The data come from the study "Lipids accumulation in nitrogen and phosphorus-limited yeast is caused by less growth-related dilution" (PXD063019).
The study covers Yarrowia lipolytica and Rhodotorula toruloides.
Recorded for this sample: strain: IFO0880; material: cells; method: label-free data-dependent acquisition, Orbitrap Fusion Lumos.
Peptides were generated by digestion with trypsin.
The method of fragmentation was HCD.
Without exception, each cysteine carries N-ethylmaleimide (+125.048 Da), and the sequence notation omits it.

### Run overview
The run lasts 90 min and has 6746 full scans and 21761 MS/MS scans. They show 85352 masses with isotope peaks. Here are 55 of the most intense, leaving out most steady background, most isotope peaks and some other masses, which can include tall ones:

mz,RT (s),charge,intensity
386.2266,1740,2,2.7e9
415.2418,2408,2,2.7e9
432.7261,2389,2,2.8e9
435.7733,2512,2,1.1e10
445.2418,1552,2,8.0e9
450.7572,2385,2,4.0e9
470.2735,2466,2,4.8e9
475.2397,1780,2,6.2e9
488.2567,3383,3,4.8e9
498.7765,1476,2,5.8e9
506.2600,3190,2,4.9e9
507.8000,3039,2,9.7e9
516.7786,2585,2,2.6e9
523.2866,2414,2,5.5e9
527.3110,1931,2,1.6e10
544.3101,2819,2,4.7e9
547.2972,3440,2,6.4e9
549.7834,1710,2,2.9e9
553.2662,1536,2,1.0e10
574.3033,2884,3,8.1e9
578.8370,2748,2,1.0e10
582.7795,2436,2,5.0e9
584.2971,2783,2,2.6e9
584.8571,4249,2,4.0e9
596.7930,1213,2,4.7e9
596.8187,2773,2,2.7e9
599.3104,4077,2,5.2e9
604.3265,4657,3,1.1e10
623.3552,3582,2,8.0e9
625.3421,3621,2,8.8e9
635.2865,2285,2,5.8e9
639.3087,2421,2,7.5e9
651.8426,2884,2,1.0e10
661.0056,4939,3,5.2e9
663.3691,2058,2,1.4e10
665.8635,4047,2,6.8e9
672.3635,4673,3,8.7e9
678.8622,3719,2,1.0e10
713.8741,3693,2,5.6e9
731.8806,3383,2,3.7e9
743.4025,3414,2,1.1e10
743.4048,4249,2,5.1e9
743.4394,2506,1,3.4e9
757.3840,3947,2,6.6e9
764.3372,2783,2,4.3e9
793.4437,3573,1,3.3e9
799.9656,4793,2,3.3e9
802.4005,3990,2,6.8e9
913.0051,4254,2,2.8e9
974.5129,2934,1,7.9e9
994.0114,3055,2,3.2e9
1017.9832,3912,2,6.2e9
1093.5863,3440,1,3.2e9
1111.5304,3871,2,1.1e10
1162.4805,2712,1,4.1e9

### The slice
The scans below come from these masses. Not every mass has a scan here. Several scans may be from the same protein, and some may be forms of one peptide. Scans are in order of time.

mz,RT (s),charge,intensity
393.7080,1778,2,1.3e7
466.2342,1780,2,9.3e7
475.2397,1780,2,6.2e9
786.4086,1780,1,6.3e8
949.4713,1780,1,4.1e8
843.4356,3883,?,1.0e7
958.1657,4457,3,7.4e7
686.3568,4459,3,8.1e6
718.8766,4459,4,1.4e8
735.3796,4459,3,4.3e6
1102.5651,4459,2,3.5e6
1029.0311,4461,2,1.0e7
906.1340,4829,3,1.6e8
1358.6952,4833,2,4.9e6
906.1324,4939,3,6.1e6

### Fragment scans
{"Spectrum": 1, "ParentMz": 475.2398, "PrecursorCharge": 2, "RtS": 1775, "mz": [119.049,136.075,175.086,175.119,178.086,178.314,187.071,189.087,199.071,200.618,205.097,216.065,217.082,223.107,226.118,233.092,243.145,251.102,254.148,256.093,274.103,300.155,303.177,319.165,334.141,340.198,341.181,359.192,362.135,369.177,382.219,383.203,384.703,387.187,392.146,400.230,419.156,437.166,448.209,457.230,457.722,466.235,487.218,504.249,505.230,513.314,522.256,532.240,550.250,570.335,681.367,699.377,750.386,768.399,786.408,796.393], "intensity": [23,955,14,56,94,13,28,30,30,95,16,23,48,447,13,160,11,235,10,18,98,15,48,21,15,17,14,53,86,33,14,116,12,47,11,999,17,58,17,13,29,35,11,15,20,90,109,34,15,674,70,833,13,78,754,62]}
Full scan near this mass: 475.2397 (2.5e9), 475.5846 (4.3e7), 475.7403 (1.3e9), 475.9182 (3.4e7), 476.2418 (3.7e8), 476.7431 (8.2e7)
Matches:
  YSEGLPGAR [99%]
Protein: glycine hydroxymethyltransferase (FGENESH: predicted gene_10.321, A0A0K3CKY5)
Assignments:
m/z 136.075: immonium Y
m/z 175.119: y1+
m/z 187.071: internal EG
m/z 189.087: internal SE-CO
m/z 199.071: internal SE-H2O
m/z 200.618: y4++
m/z 217.082: internal SE
m/z 223.107: a2+
m/z 226.118: internal PGA
m/z 233.092: b2-H2O+
m/z 251.102: b2+
m/z 256.093: internal SEG-H2O
m/z 274.103: internal SEG
m/z 300.155: internal EGL
m/z 303.177: y3+
m/z 362.135: b3-H2O+
m/z 382.219: y4-H2O+
m/z 383.203: y4-NH3+
m/z 384.703: y8-H2O++
m/z 387.187: internal SEGL
m/z 400.230: y4+
m/z 419.156: b4-H2O+
m/z 437.166: b4+
m/z 466.235: parent-H2O++
m/z 513.314: y5+
m/z 522.256: a5+
m/z 532.240: b5-H2O+
m/z 550.250: b5+
m/z 570.335: y6+
m/z 681.367: y7-H2O+
m/z 699.377: y7+
m/z 768.399: y8-H2O+
m/z 786.408: y8+

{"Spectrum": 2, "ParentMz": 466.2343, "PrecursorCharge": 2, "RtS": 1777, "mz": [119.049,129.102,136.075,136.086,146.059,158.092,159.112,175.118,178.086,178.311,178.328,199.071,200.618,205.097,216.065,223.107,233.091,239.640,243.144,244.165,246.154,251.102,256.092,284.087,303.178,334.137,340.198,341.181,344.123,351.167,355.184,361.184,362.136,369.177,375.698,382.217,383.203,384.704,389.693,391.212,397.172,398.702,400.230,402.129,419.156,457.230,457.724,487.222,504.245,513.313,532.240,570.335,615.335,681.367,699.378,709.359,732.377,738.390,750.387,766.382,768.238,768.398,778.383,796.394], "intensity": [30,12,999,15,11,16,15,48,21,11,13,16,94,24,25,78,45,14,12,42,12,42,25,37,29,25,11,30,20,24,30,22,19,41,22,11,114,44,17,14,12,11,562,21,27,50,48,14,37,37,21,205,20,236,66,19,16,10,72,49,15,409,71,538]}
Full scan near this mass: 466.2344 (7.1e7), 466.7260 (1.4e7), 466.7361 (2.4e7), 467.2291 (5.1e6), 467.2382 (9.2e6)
Against scan 1, the neutral mass is about 18.01 Da lighter. Recurring here: that scan's b2+, y1+, y3+, y4+, y4++, y5+ and y6+. Moved by the same mass: that scan's b4+ to 419.156, b5+ to 532.240, y7+ to 681.367, y8+ to 768.398.
Matches:
  YSE(-18.01)GLPGAR [55%]
  YS(-18.01)EGLPGAR [35%]
The doubt is over which residue is modified.
Protein: glycine hydroxymethyltransferase (FGENESH: predicted gene_10.321, A0A0K3CKY5)
Assignments (top candidate):
m/z 136.075: immonium Y
m/z 158.092: y1-NH3+
m/z 175.118: y1+
m/z 199.071: internal SE(-18.01)
m/z 200.618: y4++
m/z 223.107: a2+
m/z 233.091: b2-H2O+
m/z 246.154: y2+
m/z 251.102: b2+
m/z 256.092: internal SE(-18.01)G
m/z 303.178: y3+
m/z 334.137: a3+
m/z 344.123: b3-H2O+
m/z 362.136: b3+
m/z 369.177: internal SE(-18.01)GL
m/z 375.698: y8-H2O++
m/z 382.217: y4-H2O+
m/z 383.203: y4-NH3+
m/z 384.704: y8++
m/z 400.230: y4+
m/z 419.156: b4+
m/z 457.230: parent-H2O++
m/z 457.724: parent-NH3++
m/z 504.245: a5+
m/z 513.313: y5+
m/z 532.240: b5+
m/z 570.335: y6+
m/z 681.367: y7+
m/z 750.387: y8-H2O+
m/z 768.398: y8+

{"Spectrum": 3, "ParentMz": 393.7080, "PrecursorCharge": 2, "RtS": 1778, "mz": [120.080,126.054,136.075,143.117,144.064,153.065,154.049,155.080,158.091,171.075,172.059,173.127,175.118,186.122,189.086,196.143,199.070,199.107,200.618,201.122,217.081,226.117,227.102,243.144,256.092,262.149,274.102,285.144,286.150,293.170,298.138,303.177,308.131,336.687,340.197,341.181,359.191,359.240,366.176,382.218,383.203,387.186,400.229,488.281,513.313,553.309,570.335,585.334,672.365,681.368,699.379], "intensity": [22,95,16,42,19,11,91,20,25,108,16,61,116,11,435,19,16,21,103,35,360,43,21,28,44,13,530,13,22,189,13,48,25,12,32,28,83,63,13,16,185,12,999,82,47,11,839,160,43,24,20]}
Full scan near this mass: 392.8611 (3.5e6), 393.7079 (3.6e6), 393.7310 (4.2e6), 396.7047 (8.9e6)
Against scan 1, this peptide measures about 163.06 Da lighter. Recurring here: that scan's y1+, y3+, y4+, y4++, y5+, y6+ and y7+. Moved by the same mass: that scan's b4+ to 274.102 (b3+ here), b5+ to 387.186 (b4+ here).
Matches:
  SEGLPGAR [99%]
Protein: glycine hydroxymethyltransferase (FGENESH: predicted gene_10.321, A0A0K3CKY5)
Assignments:
m/z 155.080: internal PG
m/z 158.091: y1-NH3+
m/z 175.118: y1+
m/z 189.086: a2+
m/z 199.070: b2-H2O+
m/z 200.618: y4++
m/z 217.081: b2+
m/z 226.117: internal PGA
m/z 256.092: b3-H2O+
m/z 274.102: b3+
m/z 286.150: y3-NH3+
m/z 303.177: y3+
m/z 359.191: a4+
m/z 382.218: y4-H2O+
m/z 383.203: y4-NH3+
m/z 387.186: b4+
m/z 400.229: y4+
m/z 513.313: y5+
m/z 553.309: y6-NH3+
m/z 570.335: y6+
m/z 681.368: y7-H2O+
m/z 699.379: y7+

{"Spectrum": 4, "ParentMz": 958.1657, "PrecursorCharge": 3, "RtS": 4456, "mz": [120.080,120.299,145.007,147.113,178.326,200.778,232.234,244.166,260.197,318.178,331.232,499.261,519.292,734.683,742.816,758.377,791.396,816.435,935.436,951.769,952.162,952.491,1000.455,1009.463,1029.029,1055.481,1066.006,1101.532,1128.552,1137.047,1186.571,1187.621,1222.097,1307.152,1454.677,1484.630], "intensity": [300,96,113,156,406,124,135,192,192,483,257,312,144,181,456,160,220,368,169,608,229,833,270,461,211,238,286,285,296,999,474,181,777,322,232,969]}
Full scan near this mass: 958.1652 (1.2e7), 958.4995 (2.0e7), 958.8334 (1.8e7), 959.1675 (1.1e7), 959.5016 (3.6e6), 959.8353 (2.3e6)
Matches:
  RINDAVFPACQGGPHNNTIAAVAVALK [90%]
Protein: glycine hydroxymethyltransferase (FGENESH: predicted gene_10.321, A0A0K3CKY5)
Assignments:
m/z 120.080: immonium F
m/z 147.113: y1+
m/z 260.197: y2+
m/z 318.178: internal AVF
m/z 331.232: y3+
m/z 499.261: b4+
m/z 816.435: b7+
m/z 952.162: parent-H2O+++
m/z 952.491: parent-NH3+++
m/z 1000.455: b18-H2O++
m/z 1009.463: b18++
m/z 1029.029: y20++
m/z 1066.006: b19++
m/z 1101.532: b20++
m/z 1137.047: b21++
m/z 1186.571: b22++
m/z 1187.621: y23++
m/z 1222.097: b23++
m/z 1307.152: b25++
m/z 1454.677: b13+

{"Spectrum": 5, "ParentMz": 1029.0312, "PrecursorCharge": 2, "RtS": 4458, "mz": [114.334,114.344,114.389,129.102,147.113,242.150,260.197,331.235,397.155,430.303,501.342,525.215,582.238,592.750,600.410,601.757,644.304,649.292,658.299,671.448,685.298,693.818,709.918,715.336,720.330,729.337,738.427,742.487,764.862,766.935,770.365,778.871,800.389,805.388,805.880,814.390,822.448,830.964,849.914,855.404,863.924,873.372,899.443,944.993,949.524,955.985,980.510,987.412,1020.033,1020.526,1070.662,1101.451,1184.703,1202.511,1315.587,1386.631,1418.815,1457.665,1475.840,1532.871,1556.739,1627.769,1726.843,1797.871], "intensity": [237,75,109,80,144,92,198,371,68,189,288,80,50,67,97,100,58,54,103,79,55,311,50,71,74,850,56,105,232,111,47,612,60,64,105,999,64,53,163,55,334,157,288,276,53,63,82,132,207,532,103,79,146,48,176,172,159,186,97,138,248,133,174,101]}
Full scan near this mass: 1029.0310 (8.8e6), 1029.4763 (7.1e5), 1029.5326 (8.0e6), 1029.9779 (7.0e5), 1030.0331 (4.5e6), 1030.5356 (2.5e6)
Compared with scan 4, the neutral mass is about 815.43 Da lighter. The peaks in common include that scan's y1+, y2+ and y3+. Shifted by that mass, divided by the ion's charge: that scan's b18++ to 601.757 (b11++ here), b19++ to 658.299 (b12++ here), b20++ to 693.818 (b13++ here), b21++ to 729.337 (b14++ here), b22++ to 778.871 (b15++ here).
Matches:
  PACQGGPHNNTIAAVAVALK [99%]
Protein: glycine hydroxymethyltransferase (FGENESH: predicted gene_10.321, A0A0K3CKY5)
Assignments:
m/z 129.102: y1-H2O+
m/z 147.113: y1+
m/z 242.150: internal AAV
m/z 260.197: y2+
m/z 331.235: y3+
m/z 397.155: b3+
m/z 430.303: y4+
m/z 501.342: y5+
m/z 525.215: b4+
m/z 582.238: b5+
m/z 592.750: b11-H2O++
m/z 600.410: y6+
m/z 601.757: b11++
m/z 649.292: b12-H2O++
m/z 658.299: b12++
m/z 671.448: y7+
m/z 685.298: b13-NH3++
m/z 693.818: b13++
m/z 709.918: y14++
m/z 720.330: b14-H2O++
m/z 729.337: b14++
m/z 738.427: y15++
m/z 742.487: y8+
m/z 766.935: y16++
m/z 770.365: b15-NH3++
m/z 778.871: b15++
m/z 805.388: b16-H2O++
m/z 805.880: b16-NH3++
m/z 814.390: b16++
m/z 822.448: y17-NH3++
m/z 830.964: y17++
m/z 855.404: b17-NH3++
m/z 863.924: b17++
m/z 873.372: b8+
m/z 899.443: b18++
m/z 944.993: y18++
m/z 955.985: b19++
m/z 980.510: y19++
m/z 987.412: b9+
m/z 1020.033: parent-H2O++
m/z 1020.526: parent-NH3++
m/z 1070.662: y11+
m/z 1101.451: b10+
m/z 1184.703: y12+
m/z 1202.511: b11+
m/z 1315.587: b12+
m/z 1386.631: b13+
m/z 1418.815: y14+
m/z 1457.665: b14+
m/z 1475.840: y15+
m/z 1532.871: y16+
m/z 1556.739: b15+
m/z 1627.769: b16+
m/z 1726.843: b17+
m/z 1797.871: b18+

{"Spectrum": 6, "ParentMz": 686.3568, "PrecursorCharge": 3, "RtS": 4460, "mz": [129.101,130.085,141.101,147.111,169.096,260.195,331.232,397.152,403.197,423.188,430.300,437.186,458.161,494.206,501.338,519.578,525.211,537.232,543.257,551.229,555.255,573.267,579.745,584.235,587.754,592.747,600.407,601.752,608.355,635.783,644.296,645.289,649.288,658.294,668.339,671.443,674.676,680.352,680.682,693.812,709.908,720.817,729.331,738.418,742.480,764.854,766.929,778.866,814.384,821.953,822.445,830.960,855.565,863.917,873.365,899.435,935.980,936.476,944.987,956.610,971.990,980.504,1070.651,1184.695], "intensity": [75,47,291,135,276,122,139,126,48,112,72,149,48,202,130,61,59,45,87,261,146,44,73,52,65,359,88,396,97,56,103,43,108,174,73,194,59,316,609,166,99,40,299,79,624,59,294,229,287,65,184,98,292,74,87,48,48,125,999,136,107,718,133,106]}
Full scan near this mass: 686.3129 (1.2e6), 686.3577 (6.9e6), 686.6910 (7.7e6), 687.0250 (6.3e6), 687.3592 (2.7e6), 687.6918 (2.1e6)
Same neutral mass as scan 5, at another charge and at about the same time. Recurring here: that scan's y11+, y12+, y14++, y15++, y16++, y17++, y18++ and y19++.
Matches:
  PACQGGPHNNTIAAVAVALK [99%]
Protein: glycine hydroxymethyltransferase (FGENESH: predicted gene_10.321, A0A0K3CKY5)
Assignments:
m/z 129.101: y1-H2O+
m/z 130.085: y1-NH3+
m/z 141.101: a2+
m/z 147.111: y1+
m/z 169.096: b2+
m/z 260.195: y2+
m/z 331.232: y3+
m/z 397.152: b3+
m/z 430.300: y4+
m/z 437.186: b8++
m/z 494.206: b9++
m/z 501.338: y5+
m/z 525.211: b4+
m/z 551.229: b10++
m/z 592.747: b11-H2O++
m/z 600.407: y6+
m/z 601.752: b11++
m/z 649.288: b12-H2O++
m/z 658.294: b12++
m/z 671.443: y7+
m/z 680.352: parent-H2O+++
m/z 680.682: parent-NH3+++
m/z 693.812: b13++
m/z 709.908: y14++
m/z 720.817: b14-NH3++
m/z 729.331: b14++
m/z 738.418: y15++
m/z 742.480: y8+
m/z 766.929: y16++
m/z 778.866: b15++
m/z 814.384: b16++
m/z 821.953: y17-H2O++
m/z 822.445: y17-NH3++
m/z 830.960: y17++
m/z 855.565: y9+
m/z 863.917: b17++
m/z 873.365: b8+
m/z 899.435: b18++
m/z 935.980: y18-H2O++
m/z 936.476: y18-NH3++
m/z 944.987: y18++
m/z 956.610: y10+
m/z 971.990: y19-NH3++
m/z 980.504: y19++
m/z 1070.651: y11+
m/z 1184.695: y12+

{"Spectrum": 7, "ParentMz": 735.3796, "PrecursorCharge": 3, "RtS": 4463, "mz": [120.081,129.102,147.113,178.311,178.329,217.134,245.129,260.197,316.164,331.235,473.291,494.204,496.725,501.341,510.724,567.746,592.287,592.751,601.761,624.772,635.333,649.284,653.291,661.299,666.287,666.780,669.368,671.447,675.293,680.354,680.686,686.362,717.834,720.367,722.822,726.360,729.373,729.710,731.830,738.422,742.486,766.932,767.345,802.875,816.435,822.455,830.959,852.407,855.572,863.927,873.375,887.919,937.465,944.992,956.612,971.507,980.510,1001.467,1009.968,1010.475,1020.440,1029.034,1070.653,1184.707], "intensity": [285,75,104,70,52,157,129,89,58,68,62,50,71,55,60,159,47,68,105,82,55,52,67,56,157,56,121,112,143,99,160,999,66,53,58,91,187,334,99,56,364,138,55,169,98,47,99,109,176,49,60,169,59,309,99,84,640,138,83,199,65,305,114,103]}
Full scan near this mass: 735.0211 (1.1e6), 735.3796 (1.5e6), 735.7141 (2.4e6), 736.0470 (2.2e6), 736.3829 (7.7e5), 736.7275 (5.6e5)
Compared with scan 6, this peptide measures about 147.07 Da heavier. The two peak together, so the shorter may have broken off the longer in the ion source. Recurring here: that scan's y10+, y11+, y12+, y15++, y16++, y17++, y18++ and y19++. Moved by the same mass, divided by the ion's charge: that scan's b2+ to 316.164 (b3+ here), b8+ to 1020.440 (b9+ here), b8++ to 510.724 (b9++ here), b9++ to 567.746 (b10++ here), b10++ to 624.772 (b11++ here).
Matches:
  FPACQGGPHNNTIAAVAVALK [99%]
Protein: glycine hydroxymethyltransferase (FGENESH: predicted gene_10.321, A0A0K3CKY5)
Assignments:
m/z 120.081: immonium F
m/z 129.102: y1-H2O+
m/z 147.113: y1+
m/z 217.134: a2+
m/z 245.129: b2+
m/z 260.197: y2+
m/z 316.164: b3+
m/z 331.235: y3+
m/z 501.341: y5+
m/z 510.724: b9++
m/z 567.746: b10++
m/z 624.772: b11++
m/z 666.287: b12-H2O++
m/z 666.780: b12-NH3++
m/z 671.447: y7+
m/z 675.293: b12++
m/z 686.362: y20+++
m/z 722.822: b13-H2O++
m/z 729.373: parent-H2O+++
m/z 729.710: parent-NH3+++
m/z 731.830: b13++
m/z 738.422: y15++
m/z 742.486: y8+
m/z 766.932: y16++
m/z 767.345: b14++
m/z 802.875: b15++
m/z 822.455: y17-NH3++
m/z 830.959: y17++
m/z 852.407: b16++
m/z 855.572: y9+
m/z 887.919: b17++
m/z 937.465: b18++
m/z 944.992: y18++
m/z 956.612: y10+
m/z 971.507: y19-H2O++
m/z 980.510: y19++
m/z 1020.440: b9+
m/z 1029.034: y20++
m/z 1070.653: y11+
m/z 1184.707: y12+

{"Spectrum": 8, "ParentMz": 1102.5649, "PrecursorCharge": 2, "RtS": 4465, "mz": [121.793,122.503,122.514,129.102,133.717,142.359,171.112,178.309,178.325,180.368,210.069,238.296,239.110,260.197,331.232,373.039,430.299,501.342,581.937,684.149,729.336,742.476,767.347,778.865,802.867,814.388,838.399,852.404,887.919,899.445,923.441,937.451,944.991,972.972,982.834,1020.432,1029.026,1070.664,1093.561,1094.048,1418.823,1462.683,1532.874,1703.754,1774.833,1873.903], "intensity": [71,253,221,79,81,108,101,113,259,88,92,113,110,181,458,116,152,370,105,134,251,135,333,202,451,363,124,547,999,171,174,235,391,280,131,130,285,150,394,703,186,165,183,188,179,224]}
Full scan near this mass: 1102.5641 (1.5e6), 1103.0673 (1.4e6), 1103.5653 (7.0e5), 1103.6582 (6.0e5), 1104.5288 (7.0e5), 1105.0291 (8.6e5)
The same neutral mass as scan 7, in a different charge state and at about the same time. The peaks in common include scan 7's b18++, y2+, y3+, y5+, y8+, y11+, y18++ and y20++.
Matches:
  FPACQGGPHNNTIAAVAVALK [99%]
Protein: glycine hydroxymethyltransferase (FGENESH: predicted gene_10.321, A0A0K3CKY5)
Assignments:
m/z 129.102: y1-H2O+
m/z 171.112: internal AV
m/z 260.197: y2+
m/z 331.232: y3+
m/z 430.299: y4+
m/z 501.342: y5+
m/z 742.476: y8+
m/z 767.347: b14++
m/z 802.867: b15++
m/z 852.404: b16++
m/z 887.919: b17++
m/z 937.451: b18++
m/z 944.991: y18++
m/z 972.972: b19++
m/z 1020.432: b9+
m/z 1029.026: y20++
m/z 1070.664: y11+
m/z 1093.561: parent-H2O++
m/z 1094.048: parent-NH3++
m/z 1418.823: y14+
m/z 1532.874: y16+
m/z 1774.833: b17+
m/z 1873.903: b18+

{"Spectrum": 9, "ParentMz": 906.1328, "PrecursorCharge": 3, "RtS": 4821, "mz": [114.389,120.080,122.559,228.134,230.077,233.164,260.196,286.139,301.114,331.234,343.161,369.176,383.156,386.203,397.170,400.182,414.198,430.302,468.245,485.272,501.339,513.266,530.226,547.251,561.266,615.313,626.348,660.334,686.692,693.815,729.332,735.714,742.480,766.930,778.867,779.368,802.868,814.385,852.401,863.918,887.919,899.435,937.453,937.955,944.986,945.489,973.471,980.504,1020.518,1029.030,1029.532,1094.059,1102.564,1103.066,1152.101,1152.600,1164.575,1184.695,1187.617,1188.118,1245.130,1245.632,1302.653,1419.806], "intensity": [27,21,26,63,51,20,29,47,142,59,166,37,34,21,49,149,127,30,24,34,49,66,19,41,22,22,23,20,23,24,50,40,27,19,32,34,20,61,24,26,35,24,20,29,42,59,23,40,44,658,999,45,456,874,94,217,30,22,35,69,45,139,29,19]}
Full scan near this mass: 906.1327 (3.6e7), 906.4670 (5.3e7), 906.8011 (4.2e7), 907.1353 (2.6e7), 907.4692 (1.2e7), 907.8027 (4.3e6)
Compared with scan 4, the neutral mass is about 156.10 Da lighter. Recurring here: scan 4's y2+, y3+, y20++ and y23++. Shifted by that mass: scan 4's b4+ to 343.161 (b3+ here), b7+ to 660.334 (b6+ here).
Matches:
  INDAVFPACQGGPHNNTIAAVAVALK [99%]
Protein: glycine hydroxymethyltransferase (FGENESH: predicted gene_10.321, A0A0K3CKY5)
Assignments:
m/z 120.080: immonium F
m/z 228.134: b2+
m/z 260.196: y2+
m/z 286.139: internal DAV
m/z 301.114: internal NDA
m/z 331.234: y3+
m/z 343.161: b3+
m/z 386.203: a4+
m/z 397.170: b4-NH3+
m/z 400.182: internal NDAV
m/z 414.198: b4+
m/z 430.302: y4+
m/z 485.272: a5+
m/z 501.339: y5+
m/z 513.266: b5+
m/z 660.334: b6+
m/z 742.480: y8+
m/z 766.930: y16++
m/z 944.986: y18++
m/z 945.489: y18++ M+1
m/z 980.504: y19++
m/z 1020.518: y20-NH3++
m/z 1029.030: y20++
m/z 1029.532: y20++ M+1
m/z 1094.059: y21-NH3++
m/z 1102.564: y21++
m/z 1103.066: y21++ M+1
m/z 1152.101: y22++
m/z 1152.600: y22++ M+1
m/z 1184.695: y12+
m/z 1187.617: y23++
m/z 1188.118: y23++ M+1
m/z 1245.130: y24++

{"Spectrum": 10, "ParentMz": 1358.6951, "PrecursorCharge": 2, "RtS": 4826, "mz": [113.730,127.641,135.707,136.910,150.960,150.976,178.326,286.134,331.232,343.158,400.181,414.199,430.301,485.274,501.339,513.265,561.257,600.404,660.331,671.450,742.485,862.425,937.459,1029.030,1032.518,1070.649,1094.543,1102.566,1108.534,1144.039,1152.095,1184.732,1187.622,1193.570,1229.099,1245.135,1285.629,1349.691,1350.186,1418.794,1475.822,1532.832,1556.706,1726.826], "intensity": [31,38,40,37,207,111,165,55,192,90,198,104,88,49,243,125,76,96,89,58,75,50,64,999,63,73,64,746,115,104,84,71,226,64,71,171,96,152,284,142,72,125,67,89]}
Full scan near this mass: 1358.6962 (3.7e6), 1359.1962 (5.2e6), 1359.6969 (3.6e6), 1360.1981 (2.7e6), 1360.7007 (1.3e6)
The same neutral mass as scan 9, at another charge and at about the same time. The peaks in common include that scan's y4+, y5+, y8+, y20++, y21++, y22++, y23++ and y24++.
Matches:
  INDAVFPACQGGPHNNTIAAVAVALK [99%]
Protein: glycine hydroxymethyltransferase (FGENESH: predicted gene_10.321, A0A0K3CKY5)
Assignments:
m/z 331.232: y3+
m/z 343.158: b3+
m/z 400.181: internal NDAV
m/z 414.199: b4+
m/z 430.301: y4+
m/z 501.339: y5+
m/z 513.265: b5+
m/z 600.404: y6+
m/z 660.331: b6+
m/z 671.450: y7+
m/z 742.485: y8+
m/z 1029.030: y20++
m/z 1070.649: y11+
m/z 1102.566: y21++
m/z 1108.534: b21++
m/z 1144.039: b22++
m/z 1152.095: y22++
m/z 1187.622: y23++
m/z 1193.570: b23++
m/z 1229.099: b24++
m/z 1245.135: y24++
m/z 1285.629: b25++
m/z 1349.691: parent-H2O++
m/z 1350.186: parent-NH3++
m/z 1418.794: y14+
m/z 1475.822: y15+
m/z 1532.832: y16+

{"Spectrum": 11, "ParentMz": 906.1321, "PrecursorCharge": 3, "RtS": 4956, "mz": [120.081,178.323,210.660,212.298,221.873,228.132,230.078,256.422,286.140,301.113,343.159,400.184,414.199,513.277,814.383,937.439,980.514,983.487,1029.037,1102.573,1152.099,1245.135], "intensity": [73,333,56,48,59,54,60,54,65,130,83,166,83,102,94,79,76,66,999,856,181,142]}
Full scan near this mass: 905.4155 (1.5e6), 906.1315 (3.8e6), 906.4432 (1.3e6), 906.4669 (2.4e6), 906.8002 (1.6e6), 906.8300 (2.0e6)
Same neutral mass as scan 10, at another charge, but 2 min later. Recurring here: that scan's b3+, b4+, y20++, y21++, y22++ and y24++.
Matches:
  INDAVFPACQGGPHNNTIAAVAVALK [60%]
Protein: glycine hydroxymethyltransferase (FGENESH: predicted gene_10.321, A0A0K3CKY5), if the peptide is right
Assignments:
m/z 120.081: immonium F
m/z 228.132: b2+
m/z 230.078: internal ND
m/z 286.140: internal DAV
m/z 301.113: internal NDA
m/z 343.159: b3+
m/z 400.184: internal NDAV
m/z 414.199: b4+
m/z 980.514: y19++
m/z 1029.037: y20++
m/z 1102.573: y21++
m/z 1152.099: y22++
m/z 1245.135: y24++

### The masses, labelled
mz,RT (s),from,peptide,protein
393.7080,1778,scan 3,SEGLPGAR,glycine hydroxymethyltransferase (A0A0K3CKY5)
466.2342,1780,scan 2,YSE(-18.01)GLPGAR (site uncertain),glycine hydroxymethyltransferase (A0A0K3CKY5)
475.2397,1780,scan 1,YSEGLPGAR,glycine hydroxymethyltransferase (A0A0K3CKY5)
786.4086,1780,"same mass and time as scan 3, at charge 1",SEGLPGAR,glycine hydroxymethyltransferase (A0A0K3CKY5)
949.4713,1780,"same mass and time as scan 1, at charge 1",YSEGLPGAR,glycine hydroxymethyltransferase (A0A0K3CKY5)
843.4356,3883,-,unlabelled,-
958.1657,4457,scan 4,RINDAVFPACQGGPHNNTIAAVAVALK,glycine hydroxymethyltransferase (A0A0K3CKY5)
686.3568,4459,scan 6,PACQGGPHNNTIAAVAVALK,glycine hydroxymethyltransferase (A0A0K3CKY5)
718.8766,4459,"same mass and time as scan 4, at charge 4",RINDAVFPACQGGPHNNTIAAVAVALK,glycine hydroxymethyltransferase (A0A0K3CKY5)
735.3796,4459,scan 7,FPACQGGPHNNTIAAVAVALK,glycine hydroxymethyltransferase (A0A0K3CKY5)
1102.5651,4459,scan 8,FPACQGGPHNNTIAAVAVALK,glycine hydroxymethyltransferase (A0A0K3CKY5)
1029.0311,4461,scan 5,PACQGGPHNNTIAAVAVALK,glycine hydroxymethyltransferase (A0A0K3CKY5)
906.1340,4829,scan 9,INDAVFPACQGGPHNNTIAAVAVALK,glycine hydroxymethyltransferase (A0A0K3CKY5)
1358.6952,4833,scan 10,INDAVFPACQGGPHNNTIAAVAVALK,glycine hydroxymethyltransferase (A0A0K3CKY5)
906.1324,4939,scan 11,INDAVFPACQGGPHNNTIAAVAVALK (uncertain),"glycine hydroxymethyltransferase (A0A0K3CKY5), if the peptide is right"

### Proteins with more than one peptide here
- Scans 1, 2, 3, 4, 5, 6, 7, 8, 9 and 10: 6 peptides of glycine hydroxymethyltransferase (FGENESH: predicted gene_10.321, A0A0K3CKY5). These scans cover residues 65-73 and 272-298 of its 471 residues. Scan 11 may belong here too.